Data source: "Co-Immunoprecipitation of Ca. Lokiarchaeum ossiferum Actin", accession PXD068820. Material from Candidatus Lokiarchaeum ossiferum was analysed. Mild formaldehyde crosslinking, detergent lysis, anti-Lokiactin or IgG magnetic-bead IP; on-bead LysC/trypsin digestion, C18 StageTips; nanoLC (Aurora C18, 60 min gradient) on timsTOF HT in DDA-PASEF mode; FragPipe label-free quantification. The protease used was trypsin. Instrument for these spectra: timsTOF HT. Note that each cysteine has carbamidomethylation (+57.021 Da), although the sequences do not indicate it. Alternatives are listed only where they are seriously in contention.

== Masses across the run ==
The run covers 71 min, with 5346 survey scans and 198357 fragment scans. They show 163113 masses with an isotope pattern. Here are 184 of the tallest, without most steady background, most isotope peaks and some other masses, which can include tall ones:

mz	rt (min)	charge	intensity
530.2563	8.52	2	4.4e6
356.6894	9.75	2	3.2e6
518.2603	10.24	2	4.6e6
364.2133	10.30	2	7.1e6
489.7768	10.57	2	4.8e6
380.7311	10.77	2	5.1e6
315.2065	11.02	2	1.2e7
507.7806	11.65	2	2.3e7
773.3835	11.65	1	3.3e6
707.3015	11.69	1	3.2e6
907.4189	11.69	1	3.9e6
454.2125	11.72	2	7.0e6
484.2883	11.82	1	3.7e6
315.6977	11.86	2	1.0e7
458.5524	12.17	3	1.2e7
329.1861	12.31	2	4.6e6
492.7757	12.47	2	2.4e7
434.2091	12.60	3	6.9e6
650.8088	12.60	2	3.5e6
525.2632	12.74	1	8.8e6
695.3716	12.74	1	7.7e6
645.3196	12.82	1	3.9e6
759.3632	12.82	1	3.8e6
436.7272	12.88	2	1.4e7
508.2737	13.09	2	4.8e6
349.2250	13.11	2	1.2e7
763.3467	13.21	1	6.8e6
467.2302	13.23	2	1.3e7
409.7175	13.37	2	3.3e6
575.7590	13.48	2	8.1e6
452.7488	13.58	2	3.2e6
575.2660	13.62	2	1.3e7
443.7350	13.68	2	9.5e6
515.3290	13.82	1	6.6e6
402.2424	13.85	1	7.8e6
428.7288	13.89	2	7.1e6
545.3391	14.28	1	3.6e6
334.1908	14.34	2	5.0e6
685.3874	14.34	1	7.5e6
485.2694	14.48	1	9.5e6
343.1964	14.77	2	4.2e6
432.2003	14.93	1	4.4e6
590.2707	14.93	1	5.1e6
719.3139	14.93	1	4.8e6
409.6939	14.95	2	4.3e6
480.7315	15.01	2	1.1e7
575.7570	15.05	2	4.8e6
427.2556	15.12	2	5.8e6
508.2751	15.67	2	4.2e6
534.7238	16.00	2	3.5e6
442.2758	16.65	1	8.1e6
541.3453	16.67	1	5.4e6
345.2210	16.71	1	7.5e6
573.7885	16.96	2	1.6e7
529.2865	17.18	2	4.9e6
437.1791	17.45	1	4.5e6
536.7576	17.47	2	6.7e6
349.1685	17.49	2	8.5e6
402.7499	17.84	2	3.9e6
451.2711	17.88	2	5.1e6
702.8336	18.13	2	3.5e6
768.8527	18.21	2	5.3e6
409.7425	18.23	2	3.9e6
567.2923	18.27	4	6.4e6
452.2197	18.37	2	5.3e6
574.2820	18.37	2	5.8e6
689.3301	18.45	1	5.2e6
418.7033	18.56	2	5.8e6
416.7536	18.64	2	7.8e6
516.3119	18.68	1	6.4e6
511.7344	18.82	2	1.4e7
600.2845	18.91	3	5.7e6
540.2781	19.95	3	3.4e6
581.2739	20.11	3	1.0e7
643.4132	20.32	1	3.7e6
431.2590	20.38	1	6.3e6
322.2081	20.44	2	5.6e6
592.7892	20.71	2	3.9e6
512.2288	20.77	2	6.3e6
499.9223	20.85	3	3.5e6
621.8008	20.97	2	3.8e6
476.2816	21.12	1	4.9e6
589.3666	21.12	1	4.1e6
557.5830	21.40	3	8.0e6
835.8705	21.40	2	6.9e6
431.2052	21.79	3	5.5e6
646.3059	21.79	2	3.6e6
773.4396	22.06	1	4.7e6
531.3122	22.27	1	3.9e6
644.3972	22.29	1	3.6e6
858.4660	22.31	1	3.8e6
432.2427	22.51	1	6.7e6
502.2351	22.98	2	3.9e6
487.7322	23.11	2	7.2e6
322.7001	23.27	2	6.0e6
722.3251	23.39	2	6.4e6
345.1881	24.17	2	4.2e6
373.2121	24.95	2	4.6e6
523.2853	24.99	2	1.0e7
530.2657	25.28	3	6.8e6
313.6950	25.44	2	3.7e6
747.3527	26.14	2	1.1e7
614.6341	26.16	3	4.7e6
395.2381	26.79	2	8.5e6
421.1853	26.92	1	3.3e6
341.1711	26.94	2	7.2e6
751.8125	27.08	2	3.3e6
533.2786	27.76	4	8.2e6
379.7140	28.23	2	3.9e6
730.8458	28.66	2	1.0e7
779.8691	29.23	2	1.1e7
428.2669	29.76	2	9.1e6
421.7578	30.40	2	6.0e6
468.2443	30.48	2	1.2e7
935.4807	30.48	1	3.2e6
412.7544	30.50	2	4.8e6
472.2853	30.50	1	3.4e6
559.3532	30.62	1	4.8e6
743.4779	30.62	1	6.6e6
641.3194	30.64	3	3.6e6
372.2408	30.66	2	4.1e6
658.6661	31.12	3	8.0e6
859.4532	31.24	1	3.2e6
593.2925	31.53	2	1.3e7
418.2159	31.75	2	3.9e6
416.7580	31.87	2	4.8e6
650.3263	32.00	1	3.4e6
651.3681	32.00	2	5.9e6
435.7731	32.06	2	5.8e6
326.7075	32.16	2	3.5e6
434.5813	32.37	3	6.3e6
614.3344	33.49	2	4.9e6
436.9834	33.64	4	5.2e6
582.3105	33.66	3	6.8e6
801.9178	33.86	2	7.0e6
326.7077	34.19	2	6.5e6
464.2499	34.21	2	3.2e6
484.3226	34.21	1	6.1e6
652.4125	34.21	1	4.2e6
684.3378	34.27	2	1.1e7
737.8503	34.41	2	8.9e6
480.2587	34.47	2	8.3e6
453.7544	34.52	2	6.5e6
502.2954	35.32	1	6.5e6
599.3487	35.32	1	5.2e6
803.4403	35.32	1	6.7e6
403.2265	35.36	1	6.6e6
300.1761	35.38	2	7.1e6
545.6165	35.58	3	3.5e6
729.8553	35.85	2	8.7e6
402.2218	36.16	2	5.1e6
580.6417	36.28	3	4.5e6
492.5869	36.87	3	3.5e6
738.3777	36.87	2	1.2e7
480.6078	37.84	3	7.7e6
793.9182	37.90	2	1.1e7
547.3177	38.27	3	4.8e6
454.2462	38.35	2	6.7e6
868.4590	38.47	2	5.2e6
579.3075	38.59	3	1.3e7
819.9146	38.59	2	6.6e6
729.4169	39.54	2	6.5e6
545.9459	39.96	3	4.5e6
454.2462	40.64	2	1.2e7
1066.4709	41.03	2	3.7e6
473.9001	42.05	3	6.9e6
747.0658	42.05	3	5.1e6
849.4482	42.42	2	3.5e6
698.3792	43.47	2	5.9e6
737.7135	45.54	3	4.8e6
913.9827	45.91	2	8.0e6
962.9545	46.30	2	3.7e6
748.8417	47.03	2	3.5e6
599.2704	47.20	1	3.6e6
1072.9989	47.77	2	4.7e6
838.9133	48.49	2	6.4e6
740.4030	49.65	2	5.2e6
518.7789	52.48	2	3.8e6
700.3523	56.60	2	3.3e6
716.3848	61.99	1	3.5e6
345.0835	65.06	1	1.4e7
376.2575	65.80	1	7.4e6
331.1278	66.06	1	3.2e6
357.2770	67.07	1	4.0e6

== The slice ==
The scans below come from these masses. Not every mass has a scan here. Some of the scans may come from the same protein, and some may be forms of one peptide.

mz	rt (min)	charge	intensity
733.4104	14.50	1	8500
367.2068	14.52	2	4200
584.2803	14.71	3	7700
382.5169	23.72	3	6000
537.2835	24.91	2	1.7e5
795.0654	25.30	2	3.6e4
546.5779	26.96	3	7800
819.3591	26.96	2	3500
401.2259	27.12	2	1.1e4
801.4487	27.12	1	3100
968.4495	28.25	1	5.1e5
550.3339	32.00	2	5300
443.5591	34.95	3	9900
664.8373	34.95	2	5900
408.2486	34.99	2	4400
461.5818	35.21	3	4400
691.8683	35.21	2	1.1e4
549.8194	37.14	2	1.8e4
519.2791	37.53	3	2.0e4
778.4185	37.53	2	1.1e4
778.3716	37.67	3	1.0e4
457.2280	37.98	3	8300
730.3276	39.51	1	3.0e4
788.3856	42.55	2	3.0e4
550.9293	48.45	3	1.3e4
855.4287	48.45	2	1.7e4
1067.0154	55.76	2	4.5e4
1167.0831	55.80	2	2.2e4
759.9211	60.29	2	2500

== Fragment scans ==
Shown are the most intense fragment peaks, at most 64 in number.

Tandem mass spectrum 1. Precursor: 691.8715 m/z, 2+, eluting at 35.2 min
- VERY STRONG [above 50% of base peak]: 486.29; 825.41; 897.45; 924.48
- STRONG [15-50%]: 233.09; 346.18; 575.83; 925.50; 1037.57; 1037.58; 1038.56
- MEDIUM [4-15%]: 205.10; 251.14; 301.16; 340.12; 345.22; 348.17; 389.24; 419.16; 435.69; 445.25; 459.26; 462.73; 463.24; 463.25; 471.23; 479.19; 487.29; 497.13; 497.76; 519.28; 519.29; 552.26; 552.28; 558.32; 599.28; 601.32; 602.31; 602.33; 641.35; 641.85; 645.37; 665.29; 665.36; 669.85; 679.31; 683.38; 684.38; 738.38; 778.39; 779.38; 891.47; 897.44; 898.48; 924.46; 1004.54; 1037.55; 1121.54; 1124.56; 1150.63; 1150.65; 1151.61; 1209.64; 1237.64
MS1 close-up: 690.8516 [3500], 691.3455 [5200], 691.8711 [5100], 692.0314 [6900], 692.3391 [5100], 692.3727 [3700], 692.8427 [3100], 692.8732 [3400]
Proposed peptide: TMIIVSHDPELK (confidence 99%)
Marked peaks: a2+ = 205.10, b3+ = 346.18, y3+ = 389.24, b4+ = 459.26, internal HDPE = 479.19, y4+ = 486.29, b9++ = 497.76, y9++ = 519.28, b5+ = 558.32, y10++ = 575.83, y5+ = 601.32, y11++ = 641.35, b6+ = 645.37, y6+ = 738.38, y7+ = 825.41, b8+ = 897.45, y8+ = 924.48, y9+ = 1037.57, y10+ = 1150.65

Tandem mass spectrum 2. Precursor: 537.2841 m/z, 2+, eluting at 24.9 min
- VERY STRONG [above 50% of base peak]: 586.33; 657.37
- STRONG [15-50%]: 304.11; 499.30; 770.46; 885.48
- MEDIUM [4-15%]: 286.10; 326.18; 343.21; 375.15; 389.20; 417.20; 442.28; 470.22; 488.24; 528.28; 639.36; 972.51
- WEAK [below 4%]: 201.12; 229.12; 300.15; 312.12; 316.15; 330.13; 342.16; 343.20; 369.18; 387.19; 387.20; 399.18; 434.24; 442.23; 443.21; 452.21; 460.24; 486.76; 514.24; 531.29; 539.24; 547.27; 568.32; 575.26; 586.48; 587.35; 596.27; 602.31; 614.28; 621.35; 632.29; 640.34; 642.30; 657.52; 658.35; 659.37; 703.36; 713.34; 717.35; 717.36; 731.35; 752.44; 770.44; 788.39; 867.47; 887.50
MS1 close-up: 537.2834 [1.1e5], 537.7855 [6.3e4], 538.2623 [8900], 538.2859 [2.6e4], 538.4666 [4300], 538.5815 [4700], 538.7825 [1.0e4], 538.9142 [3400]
Proposed peptide: TSN[Deamidated]LASGVPAR (confidence 99%)
Marked peaks: internal N[Deamidated]L-CO = 201.12, internal N[Deamidated]L = 229.12, b3-H2O+ = 286.10, b3+ = 304.11, internal SN[Deamidated]L = 316.15, y3-NH3+ = 326.18, y3+ = 343.21, internal SN[Deamidated]LA = 387.19, a4+ = 389.20, b4-H2O+ = 399.18, b4+ = 417.20, y9-H2O++ = 434.24, y4+ = 442.28, a5+ = 460.24, b5-H2O+ = 470.22, y10++ = 486.76, b5+ = 488.24, y5+ = 499.30, p-H2O++ = 528.28, a6+ = 547.27, y6-H2O+ = 568.32, b6+ = 575.26, y6+ = 586.33, b7-H2O+ = 614.28, b7+ = 632.29, y7-H2O+ = 639.36, y7-NH3+ = 640.34, y7+ = 657.37, a8+ = 703.36, b8-H2O+ = 713.34, b8+ = 731.35, y8-H2O+ = 752.44, y8+ = 770.46, y9-H2O+ = 867.47, y9+ = 885.48, y10+ = 972.51

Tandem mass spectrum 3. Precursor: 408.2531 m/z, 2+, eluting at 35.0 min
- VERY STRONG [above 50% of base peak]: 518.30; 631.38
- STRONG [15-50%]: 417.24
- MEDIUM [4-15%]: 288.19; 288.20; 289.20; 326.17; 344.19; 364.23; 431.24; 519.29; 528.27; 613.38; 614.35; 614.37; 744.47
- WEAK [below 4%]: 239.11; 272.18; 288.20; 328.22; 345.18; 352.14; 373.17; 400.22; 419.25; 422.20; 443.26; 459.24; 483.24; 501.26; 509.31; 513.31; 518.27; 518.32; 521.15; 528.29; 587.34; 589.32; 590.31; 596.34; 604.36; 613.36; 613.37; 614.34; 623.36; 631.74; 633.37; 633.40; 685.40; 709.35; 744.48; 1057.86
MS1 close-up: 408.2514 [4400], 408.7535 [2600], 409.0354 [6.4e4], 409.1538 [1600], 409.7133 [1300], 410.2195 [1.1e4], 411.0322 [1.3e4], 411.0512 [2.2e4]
Proposed peptide: AILTELR (confidence 98%)
Marked peaks: y2+ = 288.20, internal ILT = 328.22, y3-NH3+ = 400.22, y3+ = 417.24, y4-NH3+ = 501.26, y4+ = 518.30, y5-H2O+ = 613.37, y5-NH3+ = 614.35, y5+ = 631.38, y6+ = 744.47

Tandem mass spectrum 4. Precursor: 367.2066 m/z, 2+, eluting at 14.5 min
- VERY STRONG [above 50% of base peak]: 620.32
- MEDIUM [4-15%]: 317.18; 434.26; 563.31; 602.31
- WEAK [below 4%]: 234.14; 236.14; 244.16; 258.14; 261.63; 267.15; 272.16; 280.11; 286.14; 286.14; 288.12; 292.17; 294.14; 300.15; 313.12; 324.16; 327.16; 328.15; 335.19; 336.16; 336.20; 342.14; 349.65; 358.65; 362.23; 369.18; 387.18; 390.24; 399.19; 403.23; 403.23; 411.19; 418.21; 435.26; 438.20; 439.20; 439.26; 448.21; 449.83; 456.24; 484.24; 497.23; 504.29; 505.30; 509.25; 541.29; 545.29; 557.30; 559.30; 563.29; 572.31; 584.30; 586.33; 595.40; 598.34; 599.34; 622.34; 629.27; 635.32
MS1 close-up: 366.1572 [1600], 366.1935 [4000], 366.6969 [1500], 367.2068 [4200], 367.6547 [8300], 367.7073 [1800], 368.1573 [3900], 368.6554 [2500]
Proposed peptide: LGEVTSK (confidence 98%)
Marked peaks: y2+ = 234.14, a3+ = 272.16, internal GEV = 286.14, b3+ = 300.15, y3-H2O+ = 317.18, y3+ = 335.19, y4+ = 434.26, y5-H2O+ = 545.29, y5+ = 563.31, y6-H2O+ = 602.31, y6+ = 620.32

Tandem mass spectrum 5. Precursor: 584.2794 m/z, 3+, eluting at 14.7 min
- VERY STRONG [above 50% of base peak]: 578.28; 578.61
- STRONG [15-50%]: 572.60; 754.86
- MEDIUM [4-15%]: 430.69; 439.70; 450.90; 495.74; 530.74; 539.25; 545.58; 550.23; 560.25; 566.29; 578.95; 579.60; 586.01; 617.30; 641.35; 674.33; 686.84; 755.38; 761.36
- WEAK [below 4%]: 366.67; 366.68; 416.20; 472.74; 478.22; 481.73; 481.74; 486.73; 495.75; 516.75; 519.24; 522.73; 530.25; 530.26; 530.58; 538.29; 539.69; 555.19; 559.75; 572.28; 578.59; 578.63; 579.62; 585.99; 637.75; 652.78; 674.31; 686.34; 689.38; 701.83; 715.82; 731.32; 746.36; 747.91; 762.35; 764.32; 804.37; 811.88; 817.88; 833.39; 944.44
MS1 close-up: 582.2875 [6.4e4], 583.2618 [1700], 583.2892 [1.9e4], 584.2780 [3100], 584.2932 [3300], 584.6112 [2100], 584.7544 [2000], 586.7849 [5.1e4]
Proposed peptide: QNHRPDELSGGEQQR (confidence 99%)
Marked peaks: b7-NH3++ = 430.69, b8-H2O++ = 486.73, b8++ = 495.74, b4-NH3+ = 519.24, b9-H2O++ = 530.25, b9-NH3++ = 530.74, b9++ = 539.25, y10++ = 559.75, p-H2O+++ = 578.28, p-NH3+++ = 578.61, y5+ = 617.30, y6+ = 674.33, y12++ = 686.34, y12++ M+1 = 686.84, b13-H2O++ = 715.82, b6-NH3+ = 731.32, y13-NH3++ = 746.36, y13++ = 754.86, y7+ = 761.36, y14++ = 811.88

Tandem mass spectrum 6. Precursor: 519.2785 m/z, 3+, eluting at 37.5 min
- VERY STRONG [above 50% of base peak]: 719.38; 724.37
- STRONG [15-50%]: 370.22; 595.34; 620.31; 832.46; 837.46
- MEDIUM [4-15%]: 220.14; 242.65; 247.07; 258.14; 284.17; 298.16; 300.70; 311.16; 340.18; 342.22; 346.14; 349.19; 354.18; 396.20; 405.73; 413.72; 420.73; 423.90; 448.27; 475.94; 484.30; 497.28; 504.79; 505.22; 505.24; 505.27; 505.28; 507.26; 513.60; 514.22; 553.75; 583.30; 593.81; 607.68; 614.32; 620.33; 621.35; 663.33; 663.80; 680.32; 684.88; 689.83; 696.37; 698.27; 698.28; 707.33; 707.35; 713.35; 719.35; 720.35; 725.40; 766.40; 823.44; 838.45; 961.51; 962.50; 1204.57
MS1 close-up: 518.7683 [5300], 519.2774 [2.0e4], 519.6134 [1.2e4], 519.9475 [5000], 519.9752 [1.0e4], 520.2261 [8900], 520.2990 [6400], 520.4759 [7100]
Proposed peptide: VRNPQEIVDMVQK (confidence 99%)
Marked peaks: y2-NH3+ = 258.14, a3+ = 342.22, b6-NH3++ = 354.18, b3+ = 370.22, y4+ = 505.28, p-NH3+++ = 513.60, y10++ = 593.81, b5+ = 595.34, y5+ = 620.31, b6-NH3+ = 707.35, y6+ = 719.38, b6+ = 724.37, y7+ = 832.46, b7+ = 837.46, y8+ = 961.51

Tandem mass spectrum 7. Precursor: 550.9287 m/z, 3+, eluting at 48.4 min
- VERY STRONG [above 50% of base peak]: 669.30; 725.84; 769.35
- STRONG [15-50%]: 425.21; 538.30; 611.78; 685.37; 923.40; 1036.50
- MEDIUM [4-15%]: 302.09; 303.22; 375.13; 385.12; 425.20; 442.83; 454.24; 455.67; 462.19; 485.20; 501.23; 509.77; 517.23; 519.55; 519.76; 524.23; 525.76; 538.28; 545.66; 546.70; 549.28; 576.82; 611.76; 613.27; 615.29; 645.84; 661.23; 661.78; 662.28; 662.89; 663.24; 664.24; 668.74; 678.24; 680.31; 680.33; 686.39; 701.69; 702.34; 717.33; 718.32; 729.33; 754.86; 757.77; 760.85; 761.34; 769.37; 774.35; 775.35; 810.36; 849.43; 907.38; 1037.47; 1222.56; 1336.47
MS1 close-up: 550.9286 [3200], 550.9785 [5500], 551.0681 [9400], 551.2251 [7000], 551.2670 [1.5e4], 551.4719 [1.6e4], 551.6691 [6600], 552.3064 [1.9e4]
Proposed peptide: LSLDGEINEMMDRK (confidence 99%)
Marked peaks: y2+ = 303.22, y4+ = 549.28, y10++ = 611.78, b6+ = 615.29, y11++ = 669.30, y5+ = 680.33, y12-NH3++ = 717.33, y12++ = 725.84, y13-NH3++ = 760.85, y13++ = 769.35, y7+ = 923.40, y8+ = 1036.50, y10+ = 1222.56

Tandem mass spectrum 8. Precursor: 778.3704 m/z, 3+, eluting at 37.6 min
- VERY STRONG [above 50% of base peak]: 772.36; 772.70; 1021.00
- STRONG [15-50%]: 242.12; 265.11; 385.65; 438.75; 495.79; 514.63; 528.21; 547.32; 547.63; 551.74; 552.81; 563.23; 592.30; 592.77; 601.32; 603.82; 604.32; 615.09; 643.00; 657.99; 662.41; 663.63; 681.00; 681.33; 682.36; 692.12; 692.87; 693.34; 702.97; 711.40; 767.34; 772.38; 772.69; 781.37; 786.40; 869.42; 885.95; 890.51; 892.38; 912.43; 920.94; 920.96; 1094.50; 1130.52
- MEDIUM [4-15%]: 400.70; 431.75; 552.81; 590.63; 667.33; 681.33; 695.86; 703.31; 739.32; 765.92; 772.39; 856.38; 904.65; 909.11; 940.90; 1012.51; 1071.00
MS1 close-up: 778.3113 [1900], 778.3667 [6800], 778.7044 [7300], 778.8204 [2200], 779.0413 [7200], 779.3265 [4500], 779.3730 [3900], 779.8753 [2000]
Proposed peptide: EYAESYENKDDIPRFESIK (confidence 60%) / none of these (confidence 40%)
Marked peaks: a2+ = 265.11, y7++ = 438.75, y9++ = 552.81, y10-H2O++ = 601.32, y17+++ = 681.00, y17+++ M+1 = 681.33, p-H2O+++ = 772.36, p-NH3+++ = 772.70, y15-NH3++ = 912.43, y15++ = 920.96, y17++ = 1021.00

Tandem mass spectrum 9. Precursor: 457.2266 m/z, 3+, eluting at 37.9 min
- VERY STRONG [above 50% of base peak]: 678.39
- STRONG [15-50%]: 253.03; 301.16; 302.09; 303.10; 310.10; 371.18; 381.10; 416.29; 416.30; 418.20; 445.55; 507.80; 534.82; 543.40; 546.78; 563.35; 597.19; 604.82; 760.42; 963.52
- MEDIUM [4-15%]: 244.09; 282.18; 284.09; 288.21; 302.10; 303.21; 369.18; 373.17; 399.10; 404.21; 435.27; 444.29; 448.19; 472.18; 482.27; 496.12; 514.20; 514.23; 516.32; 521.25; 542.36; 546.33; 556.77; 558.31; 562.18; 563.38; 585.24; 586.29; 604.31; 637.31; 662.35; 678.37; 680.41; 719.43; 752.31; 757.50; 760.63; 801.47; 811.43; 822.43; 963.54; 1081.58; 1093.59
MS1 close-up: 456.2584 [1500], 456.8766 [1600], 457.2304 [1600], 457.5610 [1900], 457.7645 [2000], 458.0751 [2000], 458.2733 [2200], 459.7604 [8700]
Proposed peptide: YNEGDIDFLRK (confidence 99%)
Marked peaks: y4++ = 282.18, internal EGD-H2O = 284.09, internal EGD = 302.10, y3+ = 416.30, y8++ = 482.27, y4-NH3+ = 546.33, y9++ = 546.78, b5-NH3+ = 562.18, y5+ = 678.39, y8+ = 963.52

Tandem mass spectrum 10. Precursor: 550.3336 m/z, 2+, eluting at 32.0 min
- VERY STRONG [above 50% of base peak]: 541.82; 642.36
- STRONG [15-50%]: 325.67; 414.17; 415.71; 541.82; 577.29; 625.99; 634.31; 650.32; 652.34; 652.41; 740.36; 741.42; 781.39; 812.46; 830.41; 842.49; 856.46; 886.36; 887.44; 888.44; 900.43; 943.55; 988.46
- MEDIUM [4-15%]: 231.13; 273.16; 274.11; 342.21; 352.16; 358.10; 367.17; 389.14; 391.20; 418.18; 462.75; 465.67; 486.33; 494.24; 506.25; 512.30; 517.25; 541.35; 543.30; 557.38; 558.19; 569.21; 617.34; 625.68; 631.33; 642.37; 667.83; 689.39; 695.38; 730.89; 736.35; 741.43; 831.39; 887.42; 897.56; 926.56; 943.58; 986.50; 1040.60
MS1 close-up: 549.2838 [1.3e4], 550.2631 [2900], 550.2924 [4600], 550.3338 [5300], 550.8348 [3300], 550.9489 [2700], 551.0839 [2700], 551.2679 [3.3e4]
Proposed peptide: RGSIEVVALR (confidence 95%)
Marked peaks: y3-NH3+ = 342.21, p-NH3++ = 541.82, b5+ = 543.30, y5+ = 557.38, b6+ = 642.36, b7+ = 741.42, b8+ = 812.46, y9+ = 943.55

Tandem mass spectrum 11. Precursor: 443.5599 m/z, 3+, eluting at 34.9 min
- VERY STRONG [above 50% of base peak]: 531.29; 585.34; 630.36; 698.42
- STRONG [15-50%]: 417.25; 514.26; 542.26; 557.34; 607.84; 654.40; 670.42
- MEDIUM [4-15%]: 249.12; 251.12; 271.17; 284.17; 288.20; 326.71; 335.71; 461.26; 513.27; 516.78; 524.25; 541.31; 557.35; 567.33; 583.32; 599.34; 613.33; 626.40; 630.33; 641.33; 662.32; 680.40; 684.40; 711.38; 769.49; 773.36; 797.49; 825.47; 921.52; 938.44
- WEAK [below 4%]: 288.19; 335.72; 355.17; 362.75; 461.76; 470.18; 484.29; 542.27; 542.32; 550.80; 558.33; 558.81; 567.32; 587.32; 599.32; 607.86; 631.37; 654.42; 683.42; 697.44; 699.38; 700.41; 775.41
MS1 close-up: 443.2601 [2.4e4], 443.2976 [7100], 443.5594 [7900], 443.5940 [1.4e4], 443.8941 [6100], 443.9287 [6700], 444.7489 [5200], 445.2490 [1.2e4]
Proposed peptide: MFEPIQHADIK (confidence 90%)
Marked peaks: a2+ = 251.12, y8++ = 461.26, y9-H2O++ = 516.78, y5+ = 583.32, y10++ = 599.32, y6+ = 711.38, y8+ = 921.52

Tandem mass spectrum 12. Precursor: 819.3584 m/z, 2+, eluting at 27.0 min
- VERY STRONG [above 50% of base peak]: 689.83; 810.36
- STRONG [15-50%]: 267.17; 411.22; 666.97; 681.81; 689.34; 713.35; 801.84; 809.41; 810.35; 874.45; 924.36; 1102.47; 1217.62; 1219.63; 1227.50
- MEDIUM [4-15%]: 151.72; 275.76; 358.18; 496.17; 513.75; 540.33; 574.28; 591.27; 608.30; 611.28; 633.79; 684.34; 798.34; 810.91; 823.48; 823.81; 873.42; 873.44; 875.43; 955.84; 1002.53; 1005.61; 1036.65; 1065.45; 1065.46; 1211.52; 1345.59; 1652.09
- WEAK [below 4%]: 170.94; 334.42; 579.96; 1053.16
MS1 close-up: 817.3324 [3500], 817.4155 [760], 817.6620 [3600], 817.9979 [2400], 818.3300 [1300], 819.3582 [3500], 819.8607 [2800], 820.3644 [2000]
Proposed peptide: EMCTDKGELYYTK (confidence 90%)
Marked peaks: y3+ = 411.22, y4+ = 574.28, y11++ = 689.34, p-H2O++ = 810.36, y7+ = 873.44, y10+ = 1217.62, b10+ = 1227.50

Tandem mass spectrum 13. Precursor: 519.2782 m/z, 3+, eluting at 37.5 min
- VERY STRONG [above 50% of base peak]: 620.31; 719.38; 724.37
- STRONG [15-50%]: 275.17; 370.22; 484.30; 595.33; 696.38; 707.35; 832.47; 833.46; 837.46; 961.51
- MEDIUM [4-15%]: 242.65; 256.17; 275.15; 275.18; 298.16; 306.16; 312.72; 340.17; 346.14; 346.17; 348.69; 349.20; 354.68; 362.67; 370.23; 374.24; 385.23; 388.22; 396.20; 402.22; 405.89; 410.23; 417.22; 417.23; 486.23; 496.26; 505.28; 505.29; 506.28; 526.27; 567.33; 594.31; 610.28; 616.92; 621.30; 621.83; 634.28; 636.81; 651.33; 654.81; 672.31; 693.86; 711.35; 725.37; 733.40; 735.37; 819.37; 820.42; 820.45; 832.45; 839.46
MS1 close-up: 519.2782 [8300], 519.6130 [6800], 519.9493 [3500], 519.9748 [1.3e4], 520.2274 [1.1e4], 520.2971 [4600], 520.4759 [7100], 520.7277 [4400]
Same precursor as scan 6 and at about the same time. The peaks in common include that scan's b5+, b6+, b7+, y4+, y5+, y6+, y7+ and y8+.
Proposed peptide: VRNPQEIVDMVQK (confidence 99%)
Marked peaks: y2+ = 275.17, b5++ = 298.16, internal VDM = 346.14, b3+ = 370.22, y3+ = 374.24, b7-H2O++ = 410.23, internal RNPQ = 496.26, y4+ = 505.28, b9++ = 526.27, a5+ = 567.33, b5+ = 595.33, y5+ = 620.31, a6+ = 696.38, b6-NH3+ = 707.35, y6+ = 719.38, b6+ = 724.37, b7-NH3+ = 820.42, y7+ = 832.47, b7+ = 837.46, y8+ = 961.51

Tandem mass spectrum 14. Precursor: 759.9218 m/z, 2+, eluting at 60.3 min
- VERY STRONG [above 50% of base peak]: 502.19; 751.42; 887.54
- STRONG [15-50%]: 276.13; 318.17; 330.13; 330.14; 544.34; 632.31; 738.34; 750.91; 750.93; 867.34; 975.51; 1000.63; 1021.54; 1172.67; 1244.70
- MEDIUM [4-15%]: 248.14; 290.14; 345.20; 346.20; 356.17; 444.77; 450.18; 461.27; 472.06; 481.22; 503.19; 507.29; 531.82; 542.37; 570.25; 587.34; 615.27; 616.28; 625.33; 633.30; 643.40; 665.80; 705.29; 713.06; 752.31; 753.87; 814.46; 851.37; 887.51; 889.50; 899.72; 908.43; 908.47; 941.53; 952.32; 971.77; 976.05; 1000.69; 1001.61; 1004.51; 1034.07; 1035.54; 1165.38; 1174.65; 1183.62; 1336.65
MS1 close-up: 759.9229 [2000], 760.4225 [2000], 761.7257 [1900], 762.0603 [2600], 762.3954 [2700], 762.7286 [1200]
Proposed peptide: QFAGDIPFVLIGNK (confidence 90%)
Marked peaks: a2+ = 248.14, y3+ = 318.17, b3-NH3+ = 330.14, b5-NH3+ = 502.19, y5+ = 544.34, b6-NH3+ = 615.27, b6+ = 632.31, y6+ = 643.40, p-H2O++ = 750.91, p-NH3++ = 751.42, y8+ = 887.54, y9+ = 1000.63, y11+ = 1172.67

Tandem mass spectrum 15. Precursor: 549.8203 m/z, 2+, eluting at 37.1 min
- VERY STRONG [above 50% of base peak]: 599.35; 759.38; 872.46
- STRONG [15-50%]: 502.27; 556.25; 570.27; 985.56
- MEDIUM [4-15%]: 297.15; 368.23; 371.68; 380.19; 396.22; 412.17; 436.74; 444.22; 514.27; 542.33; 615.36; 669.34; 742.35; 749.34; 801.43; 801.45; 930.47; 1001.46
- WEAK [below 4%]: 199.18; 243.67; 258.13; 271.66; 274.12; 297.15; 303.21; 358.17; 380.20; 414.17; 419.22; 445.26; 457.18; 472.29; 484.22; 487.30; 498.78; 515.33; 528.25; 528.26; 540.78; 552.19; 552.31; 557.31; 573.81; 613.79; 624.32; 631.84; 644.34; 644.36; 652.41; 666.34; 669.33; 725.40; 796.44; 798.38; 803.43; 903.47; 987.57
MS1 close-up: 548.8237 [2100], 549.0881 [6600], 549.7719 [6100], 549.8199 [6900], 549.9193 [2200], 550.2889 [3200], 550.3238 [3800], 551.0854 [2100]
Proposed peptide: ILLCGPAAVGK (confidence 99%)
Marked peaks: a2+ = 199.18, internal GPAA = 297.15, y3+ = 303.21, y8-NH3++ = 371.68, y8++ = 380.19, internal PAAVG = 396.22, y9++ = 436.74, internal LLCG = 444.22, y6+ = 542.33, b5+ = 557.31, y7+ = 599.35, b7+ = 725.40, y8-NH3+ = 742.35, y8+ = 759.38, b8+ = 796.44, y9+ = 872.46, y10+ = 985.56

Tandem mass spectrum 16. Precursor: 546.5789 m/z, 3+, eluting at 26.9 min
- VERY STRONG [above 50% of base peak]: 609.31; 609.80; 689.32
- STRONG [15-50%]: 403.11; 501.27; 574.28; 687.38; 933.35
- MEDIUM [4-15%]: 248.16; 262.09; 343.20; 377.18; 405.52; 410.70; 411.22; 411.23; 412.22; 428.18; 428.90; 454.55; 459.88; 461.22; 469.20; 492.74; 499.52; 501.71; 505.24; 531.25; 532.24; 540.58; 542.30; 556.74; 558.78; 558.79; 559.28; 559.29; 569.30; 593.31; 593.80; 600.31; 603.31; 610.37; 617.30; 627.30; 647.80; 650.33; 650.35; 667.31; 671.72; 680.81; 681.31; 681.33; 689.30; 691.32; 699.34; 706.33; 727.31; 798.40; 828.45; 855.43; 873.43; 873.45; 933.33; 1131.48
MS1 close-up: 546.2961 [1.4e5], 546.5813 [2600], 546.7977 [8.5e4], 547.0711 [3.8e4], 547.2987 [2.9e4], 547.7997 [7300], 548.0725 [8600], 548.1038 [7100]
Same neutral mass as scan 12, in a different charge state and at about the same time. Recurring here: scan 12's y3+, y4+, y7+ and y11++.
Proposed peptide: EMCTDKGELYYTK (confidence 99%)
Marked peaks: y2+ = 248.16, internal CT = 262.09, b3-H2O+ = 403.11, y3+ = 411.22, internal YYT = 428.18, y11+++ = 459.88, y8++ = 501.27, y9++ = 558.78, y9++ M+1 = 559.28, y4+ = 574.28, y10-H2O++ = 600.31, y10++ = 609.31, y10++ M+1 = 609.80, y11-NH3++ = 680.81, y11-NH3++ M+1 = 681.31, y5+ = 687.38, y11++ = 689.32, y6-H2O+ = 798.40, y7-H2O+ = 855.43, y7+ = 873.43, b8-H2O+ = 933.35

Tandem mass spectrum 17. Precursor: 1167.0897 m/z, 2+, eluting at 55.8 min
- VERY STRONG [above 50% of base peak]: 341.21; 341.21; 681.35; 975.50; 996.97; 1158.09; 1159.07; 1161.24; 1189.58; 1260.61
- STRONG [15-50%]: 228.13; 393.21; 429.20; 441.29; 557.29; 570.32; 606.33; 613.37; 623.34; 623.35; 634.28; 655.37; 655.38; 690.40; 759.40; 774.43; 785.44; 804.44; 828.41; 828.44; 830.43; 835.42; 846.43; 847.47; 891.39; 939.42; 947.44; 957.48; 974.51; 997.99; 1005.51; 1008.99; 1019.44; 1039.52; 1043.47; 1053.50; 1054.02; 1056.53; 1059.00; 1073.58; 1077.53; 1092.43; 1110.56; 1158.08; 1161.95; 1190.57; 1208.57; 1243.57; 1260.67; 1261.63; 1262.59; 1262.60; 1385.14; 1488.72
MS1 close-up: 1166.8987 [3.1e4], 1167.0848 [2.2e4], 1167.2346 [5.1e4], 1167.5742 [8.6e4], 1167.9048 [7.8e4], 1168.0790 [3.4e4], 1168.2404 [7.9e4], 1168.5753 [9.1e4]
Proposed peptide: NILVSNGFEVAGEAENTAEAVAK (confidence 90%)
Marked peaks: b2+ = 228.13, b3+ = 341.21, y6-H2O+ = 570.32, b6-H2O+ = 623.35, b7-NH3+ = 681.35, b8-NH3+ = 828.44, y19++ = 947.44, b9-NH3+ = 957.48, b9+ = 974.51, y20++ = 996.97, y21++ = 1053.50, b10-NH3+ = 1056.53, b10+ = 1073.58, p-H2O++ = 1158.08, y12+ = 1189.58, y13-NH3+ = 1243.57, y13+ = 1260.61, y15+ = 1488.72

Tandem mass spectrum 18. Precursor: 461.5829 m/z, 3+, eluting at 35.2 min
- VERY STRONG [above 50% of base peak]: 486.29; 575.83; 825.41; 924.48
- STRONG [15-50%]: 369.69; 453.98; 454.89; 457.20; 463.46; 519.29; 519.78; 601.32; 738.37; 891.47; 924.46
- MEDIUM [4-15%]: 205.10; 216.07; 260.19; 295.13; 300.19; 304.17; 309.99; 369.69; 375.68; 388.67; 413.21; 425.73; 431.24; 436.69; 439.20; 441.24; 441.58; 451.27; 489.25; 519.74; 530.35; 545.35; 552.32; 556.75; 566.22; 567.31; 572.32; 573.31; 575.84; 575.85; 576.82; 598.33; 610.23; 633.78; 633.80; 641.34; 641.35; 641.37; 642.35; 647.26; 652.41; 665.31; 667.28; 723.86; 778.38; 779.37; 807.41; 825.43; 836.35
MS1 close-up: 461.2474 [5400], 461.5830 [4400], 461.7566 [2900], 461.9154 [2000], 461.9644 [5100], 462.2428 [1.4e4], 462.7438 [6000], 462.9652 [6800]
Same neutral mass as scan 1, at another charge and at about the same time. Recurring here: scan 1's y4+, y5+, y6+, y7+, y8+, y9++, y10++ and y11++.
Proposed peptide: TMIIVSHDPELK (confidence 99%)
Marked peaks: y2+ = 260.19, internal IVS = 300.19, y6++ = 369.69, y7++ = 413.21, y4+ = 486.29, y9++ = 519.29, y10-NH3++ = 567.31, y10++ = 575.83, y5+ = 601.32, y11++ = 641.35, y6+ = 738.37, y7-H2O+ = 807.41, y7+ = 825.41, y8+ = 924.48

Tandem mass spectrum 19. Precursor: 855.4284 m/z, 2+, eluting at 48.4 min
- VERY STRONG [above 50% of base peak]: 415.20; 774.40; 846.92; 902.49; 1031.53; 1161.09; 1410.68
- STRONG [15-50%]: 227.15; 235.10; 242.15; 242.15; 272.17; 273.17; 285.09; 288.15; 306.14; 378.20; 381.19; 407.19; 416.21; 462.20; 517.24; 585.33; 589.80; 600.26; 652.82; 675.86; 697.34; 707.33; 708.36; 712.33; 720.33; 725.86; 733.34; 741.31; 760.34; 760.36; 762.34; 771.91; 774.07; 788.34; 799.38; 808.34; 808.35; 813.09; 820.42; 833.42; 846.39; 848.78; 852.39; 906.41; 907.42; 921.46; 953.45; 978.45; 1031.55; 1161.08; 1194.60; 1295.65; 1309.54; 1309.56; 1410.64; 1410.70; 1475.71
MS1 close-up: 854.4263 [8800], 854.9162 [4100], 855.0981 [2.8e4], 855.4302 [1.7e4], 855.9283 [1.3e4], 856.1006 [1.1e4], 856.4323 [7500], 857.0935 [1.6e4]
Proposed peptide: IWDTYEGNLLVDGSK (confidence 90%)
Marked peaks: a2+ = 272.17, b3+ = 415.20, y13-NH3++ = 697.34, b6+ = 808.35, p-NH3++ = 846.92, y9+ = 902.49, y10+ = 1031.53, y11+ = 1194.60, y12+ = 1295.65, y13+ = 1410.68

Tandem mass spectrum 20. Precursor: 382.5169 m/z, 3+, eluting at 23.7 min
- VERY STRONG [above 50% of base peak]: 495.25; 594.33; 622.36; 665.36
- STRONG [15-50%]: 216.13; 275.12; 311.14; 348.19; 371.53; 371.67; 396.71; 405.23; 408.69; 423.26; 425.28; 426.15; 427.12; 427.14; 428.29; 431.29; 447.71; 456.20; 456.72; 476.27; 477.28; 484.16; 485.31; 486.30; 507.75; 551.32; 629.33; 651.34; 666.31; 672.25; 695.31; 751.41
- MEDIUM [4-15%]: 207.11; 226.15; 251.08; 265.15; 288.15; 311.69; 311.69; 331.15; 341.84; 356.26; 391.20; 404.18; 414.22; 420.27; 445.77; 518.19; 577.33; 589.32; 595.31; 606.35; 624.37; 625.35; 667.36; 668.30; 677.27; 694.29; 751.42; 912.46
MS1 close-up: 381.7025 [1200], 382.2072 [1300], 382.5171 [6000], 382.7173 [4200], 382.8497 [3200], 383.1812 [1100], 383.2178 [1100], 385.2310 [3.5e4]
Proposed peptide: SFCEHGPLAK (confidence 90%)
Marked peaks: a2+ = 207.11, y6++ = 311.69, y8-NH3++ = 447.71, y5+ = 485.31, y6+ = 622.36, y7+ = 751.41

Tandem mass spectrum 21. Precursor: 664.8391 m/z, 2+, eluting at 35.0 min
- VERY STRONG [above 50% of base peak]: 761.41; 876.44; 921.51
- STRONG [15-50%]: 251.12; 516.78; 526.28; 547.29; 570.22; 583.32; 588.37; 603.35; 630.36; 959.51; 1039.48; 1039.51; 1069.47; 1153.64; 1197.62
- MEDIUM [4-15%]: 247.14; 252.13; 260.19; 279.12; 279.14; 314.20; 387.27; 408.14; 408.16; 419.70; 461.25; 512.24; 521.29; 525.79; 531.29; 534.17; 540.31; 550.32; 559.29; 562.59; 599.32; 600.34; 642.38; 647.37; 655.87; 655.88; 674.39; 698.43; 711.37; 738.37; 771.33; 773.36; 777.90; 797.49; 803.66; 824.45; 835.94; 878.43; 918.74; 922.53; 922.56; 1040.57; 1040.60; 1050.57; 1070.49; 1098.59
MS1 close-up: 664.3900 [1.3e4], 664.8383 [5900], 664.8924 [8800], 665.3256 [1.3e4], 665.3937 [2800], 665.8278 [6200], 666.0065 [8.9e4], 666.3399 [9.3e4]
Same neutral mass as scan 11, in a different charge state and at about the same time. Recurring here: scan 11's y5+, y6+, y8+, y8++ and y10++.
Proposed peptide: MFEPIQHADIK (confidence 99%)
Marked peaks: a2+ = 251.12, y2+ = 260.19, b2+ = 279.12, b3+ = 408.16, y8++ = 461.25, y9-H2O++ = 516.78, y9++ = 525.79, internal PIQHA = 547.29, y5+ = 583.32, y10++ = 599.32, y6+ = 711.37, y7+ = 824.45, y8+ = 921.51, y9+ = 1050.57, b9+ = 1069.47, y10+ = 1197.62

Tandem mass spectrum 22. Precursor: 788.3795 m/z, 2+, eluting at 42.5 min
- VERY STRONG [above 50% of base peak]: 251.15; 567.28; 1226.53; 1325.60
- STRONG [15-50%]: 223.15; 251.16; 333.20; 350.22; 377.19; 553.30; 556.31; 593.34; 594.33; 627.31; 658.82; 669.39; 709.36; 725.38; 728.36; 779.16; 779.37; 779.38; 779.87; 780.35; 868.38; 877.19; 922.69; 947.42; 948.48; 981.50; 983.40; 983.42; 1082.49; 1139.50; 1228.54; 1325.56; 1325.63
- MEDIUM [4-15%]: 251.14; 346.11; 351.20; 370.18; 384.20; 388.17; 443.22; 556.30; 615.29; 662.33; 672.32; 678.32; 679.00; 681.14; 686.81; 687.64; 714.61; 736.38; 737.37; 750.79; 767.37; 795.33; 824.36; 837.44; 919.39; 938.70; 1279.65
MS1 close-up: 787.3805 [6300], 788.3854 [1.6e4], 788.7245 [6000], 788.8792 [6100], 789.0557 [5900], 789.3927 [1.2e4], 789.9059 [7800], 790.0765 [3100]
Proposed peptide: HIVSGVDWDTDFGK (confidence 99%)
Marked peaks: a2+ = 223.15, b2+ = 251.15, b3+ = 350.22, y3+ = 351.20, y5+ = 567.28, b6+ = 593.34, b12++ = 686.81, p-H2O++ = 779.37, p-NH3++ = 779.87, y7+ = 868.38, y8+ = 983.40, y9+ = 1082.49, y10+ = 1139.50, y11+ = 1226.53, y12+ = 1325.60

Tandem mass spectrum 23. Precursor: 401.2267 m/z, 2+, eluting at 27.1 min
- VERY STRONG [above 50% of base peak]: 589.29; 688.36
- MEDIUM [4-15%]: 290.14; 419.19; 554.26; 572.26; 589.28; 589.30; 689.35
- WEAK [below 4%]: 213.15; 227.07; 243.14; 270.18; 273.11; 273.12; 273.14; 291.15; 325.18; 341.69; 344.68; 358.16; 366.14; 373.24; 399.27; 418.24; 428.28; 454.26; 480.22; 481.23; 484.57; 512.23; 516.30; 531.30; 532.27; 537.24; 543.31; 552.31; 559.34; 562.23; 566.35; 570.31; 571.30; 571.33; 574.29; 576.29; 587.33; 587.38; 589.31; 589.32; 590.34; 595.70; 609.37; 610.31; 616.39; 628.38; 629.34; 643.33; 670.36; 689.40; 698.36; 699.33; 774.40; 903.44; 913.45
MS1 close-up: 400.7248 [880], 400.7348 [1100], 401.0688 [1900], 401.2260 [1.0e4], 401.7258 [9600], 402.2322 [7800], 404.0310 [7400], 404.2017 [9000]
Proposed peptide: IVGLEDR (confidence 98%)
Marked peaks: b3+ = 270.18, y2-NH3+ = 273.12, y2+ = 290.14, y6++ = 344.68, internal LED = 358.16, y3+ = 419.19, y4+ = 532.27, y5-NH3+ = 572.26, y5+ = 589.29, y6-H2O+ = 670.36, y6+ = 688.36

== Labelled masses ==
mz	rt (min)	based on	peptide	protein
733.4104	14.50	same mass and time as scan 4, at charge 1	LGEVTSK	Elongation factor 2 (A0ABY6HN09)
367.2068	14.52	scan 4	LGEVTSK	Elongation factor 2 (A0ABY6HN09)
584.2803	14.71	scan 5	QNHRPDELSGGEQQR	Vitamin B12 import ATP-binding protein BtuD (A0ABY6HPL8)
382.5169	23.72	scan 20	SFCEHGPLAK	Elongation factor 2 (A0ABY6HN09)
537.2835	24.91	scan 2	TSN[Deamidated]LASGVPAR	-
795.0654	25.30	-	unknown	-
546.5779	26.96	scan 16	EMCTDKGELYYTK	Elongation factor 2 (A0ABY6HN09)
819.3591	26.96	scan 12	EMCTDKGELYYTK	Elongation factor 2 (A0ABY6HN09)
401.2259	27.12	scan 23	IVGLEDR	Vitamin B12 import ATP-binding protein BtuD (A0ABY6HPL8)
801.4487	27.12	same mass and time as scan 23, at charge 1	IVGLEDR	Vitamin B12 import ATP-binding protein BtuD (A0ABY6HPL8)
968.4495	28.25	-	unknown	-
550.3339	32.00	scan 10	RGSIEVVALR	Vitamin B12 import ATP-binding protein BtuD (A0ABY6HPL8)
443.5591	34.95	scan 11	MFEPIQHADIK	Elongation factor 2 (A0ABY6HN09)
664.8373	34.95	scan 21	MFEPIQHADIK	Elongation factor 2 (A0ABY6HN09)
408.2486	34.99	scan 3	AILTELR	Vitamin B12 import ATP-binding protein BtuD (A0ABY6HPL8)
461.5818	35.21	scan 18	TMIIVSHDPELK	Vitamin B12 import ATP-binding protein BtuD (A0ABY6HPL8)
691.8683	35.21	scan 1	TMIIVSHDPELK	Vitamin B12 import ATP-binding protein BtuD (A0ABY6HPL8)
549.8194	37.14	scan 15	ILLCGPAAVGK	GTP-binding protein (A0ABY6HXM2)
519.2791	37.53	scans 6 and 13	VRNPQEIVDMVQK	Elongation factor 2 (A0ABY6HN09)
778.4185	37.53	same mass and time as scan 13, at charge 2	VRNPQEIVDMVQK	Elongation factor 2 (A0ABY6HN09)
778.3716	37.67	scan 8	EYAESYENKDDIPRFESIK (uncertain)	Elongation factor 2 (A0ABY6HN09), if the peptide is right
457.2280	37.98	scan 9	YNEGDIDFLRK	Elongation factor 2 (A0ABY6HN09)
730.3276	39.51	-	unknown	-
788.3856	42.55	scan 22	HIVSGVDWDTDFGK	Elongation factor 2 (A0ABY6HN09)
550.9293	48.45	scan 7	LSLDGEINEMMDRK	Elongation factor 2 (A0ABY6HN09)
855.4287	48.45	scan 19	IWDTYEGNLLVDGSK	Elongation factor 2 (A0ABY6HN09)
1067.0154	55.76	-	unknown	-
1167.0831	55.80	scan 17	NILVSNGFEVAGEAENTAEAVAK	Chemotaxis protein CheY (A0ABY6HP83)
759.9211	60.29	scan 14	QFAGDIPFVLIGNK	GTP-binding protein (A0ABY6HXM2)

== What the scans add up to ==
- Scans 1, 3, 5, 10, 18 and 23: 5 peptides of Vitamin B12 import ATP-binding protein BtuD (NEF87_001750, A0ABY6HPL8). These scans cover residues 19-28, 134-155, 201-212 and 262-268 of its 288 residues.
- Scans 4, 6, 7, 9, 11, 12, 13, 16, 19, 20, 21 and 22: 9 peptides of Elongation factor 2 (NEF87_001175, A0ABY6HN09). These scans cover residues 4-16, 235-245, 274-287, 422-428, 481-493, 515-528, 548-562, 580-589 and 635-645 of its 750 residues. Scan 8 may belong here too.
- Scans 14 and 15: 2 peptides of GTP-binding protein (NEF87_004396, A0ABY6HXM2). These scans cover residues 8-18 and 106-119 of its 175 residues.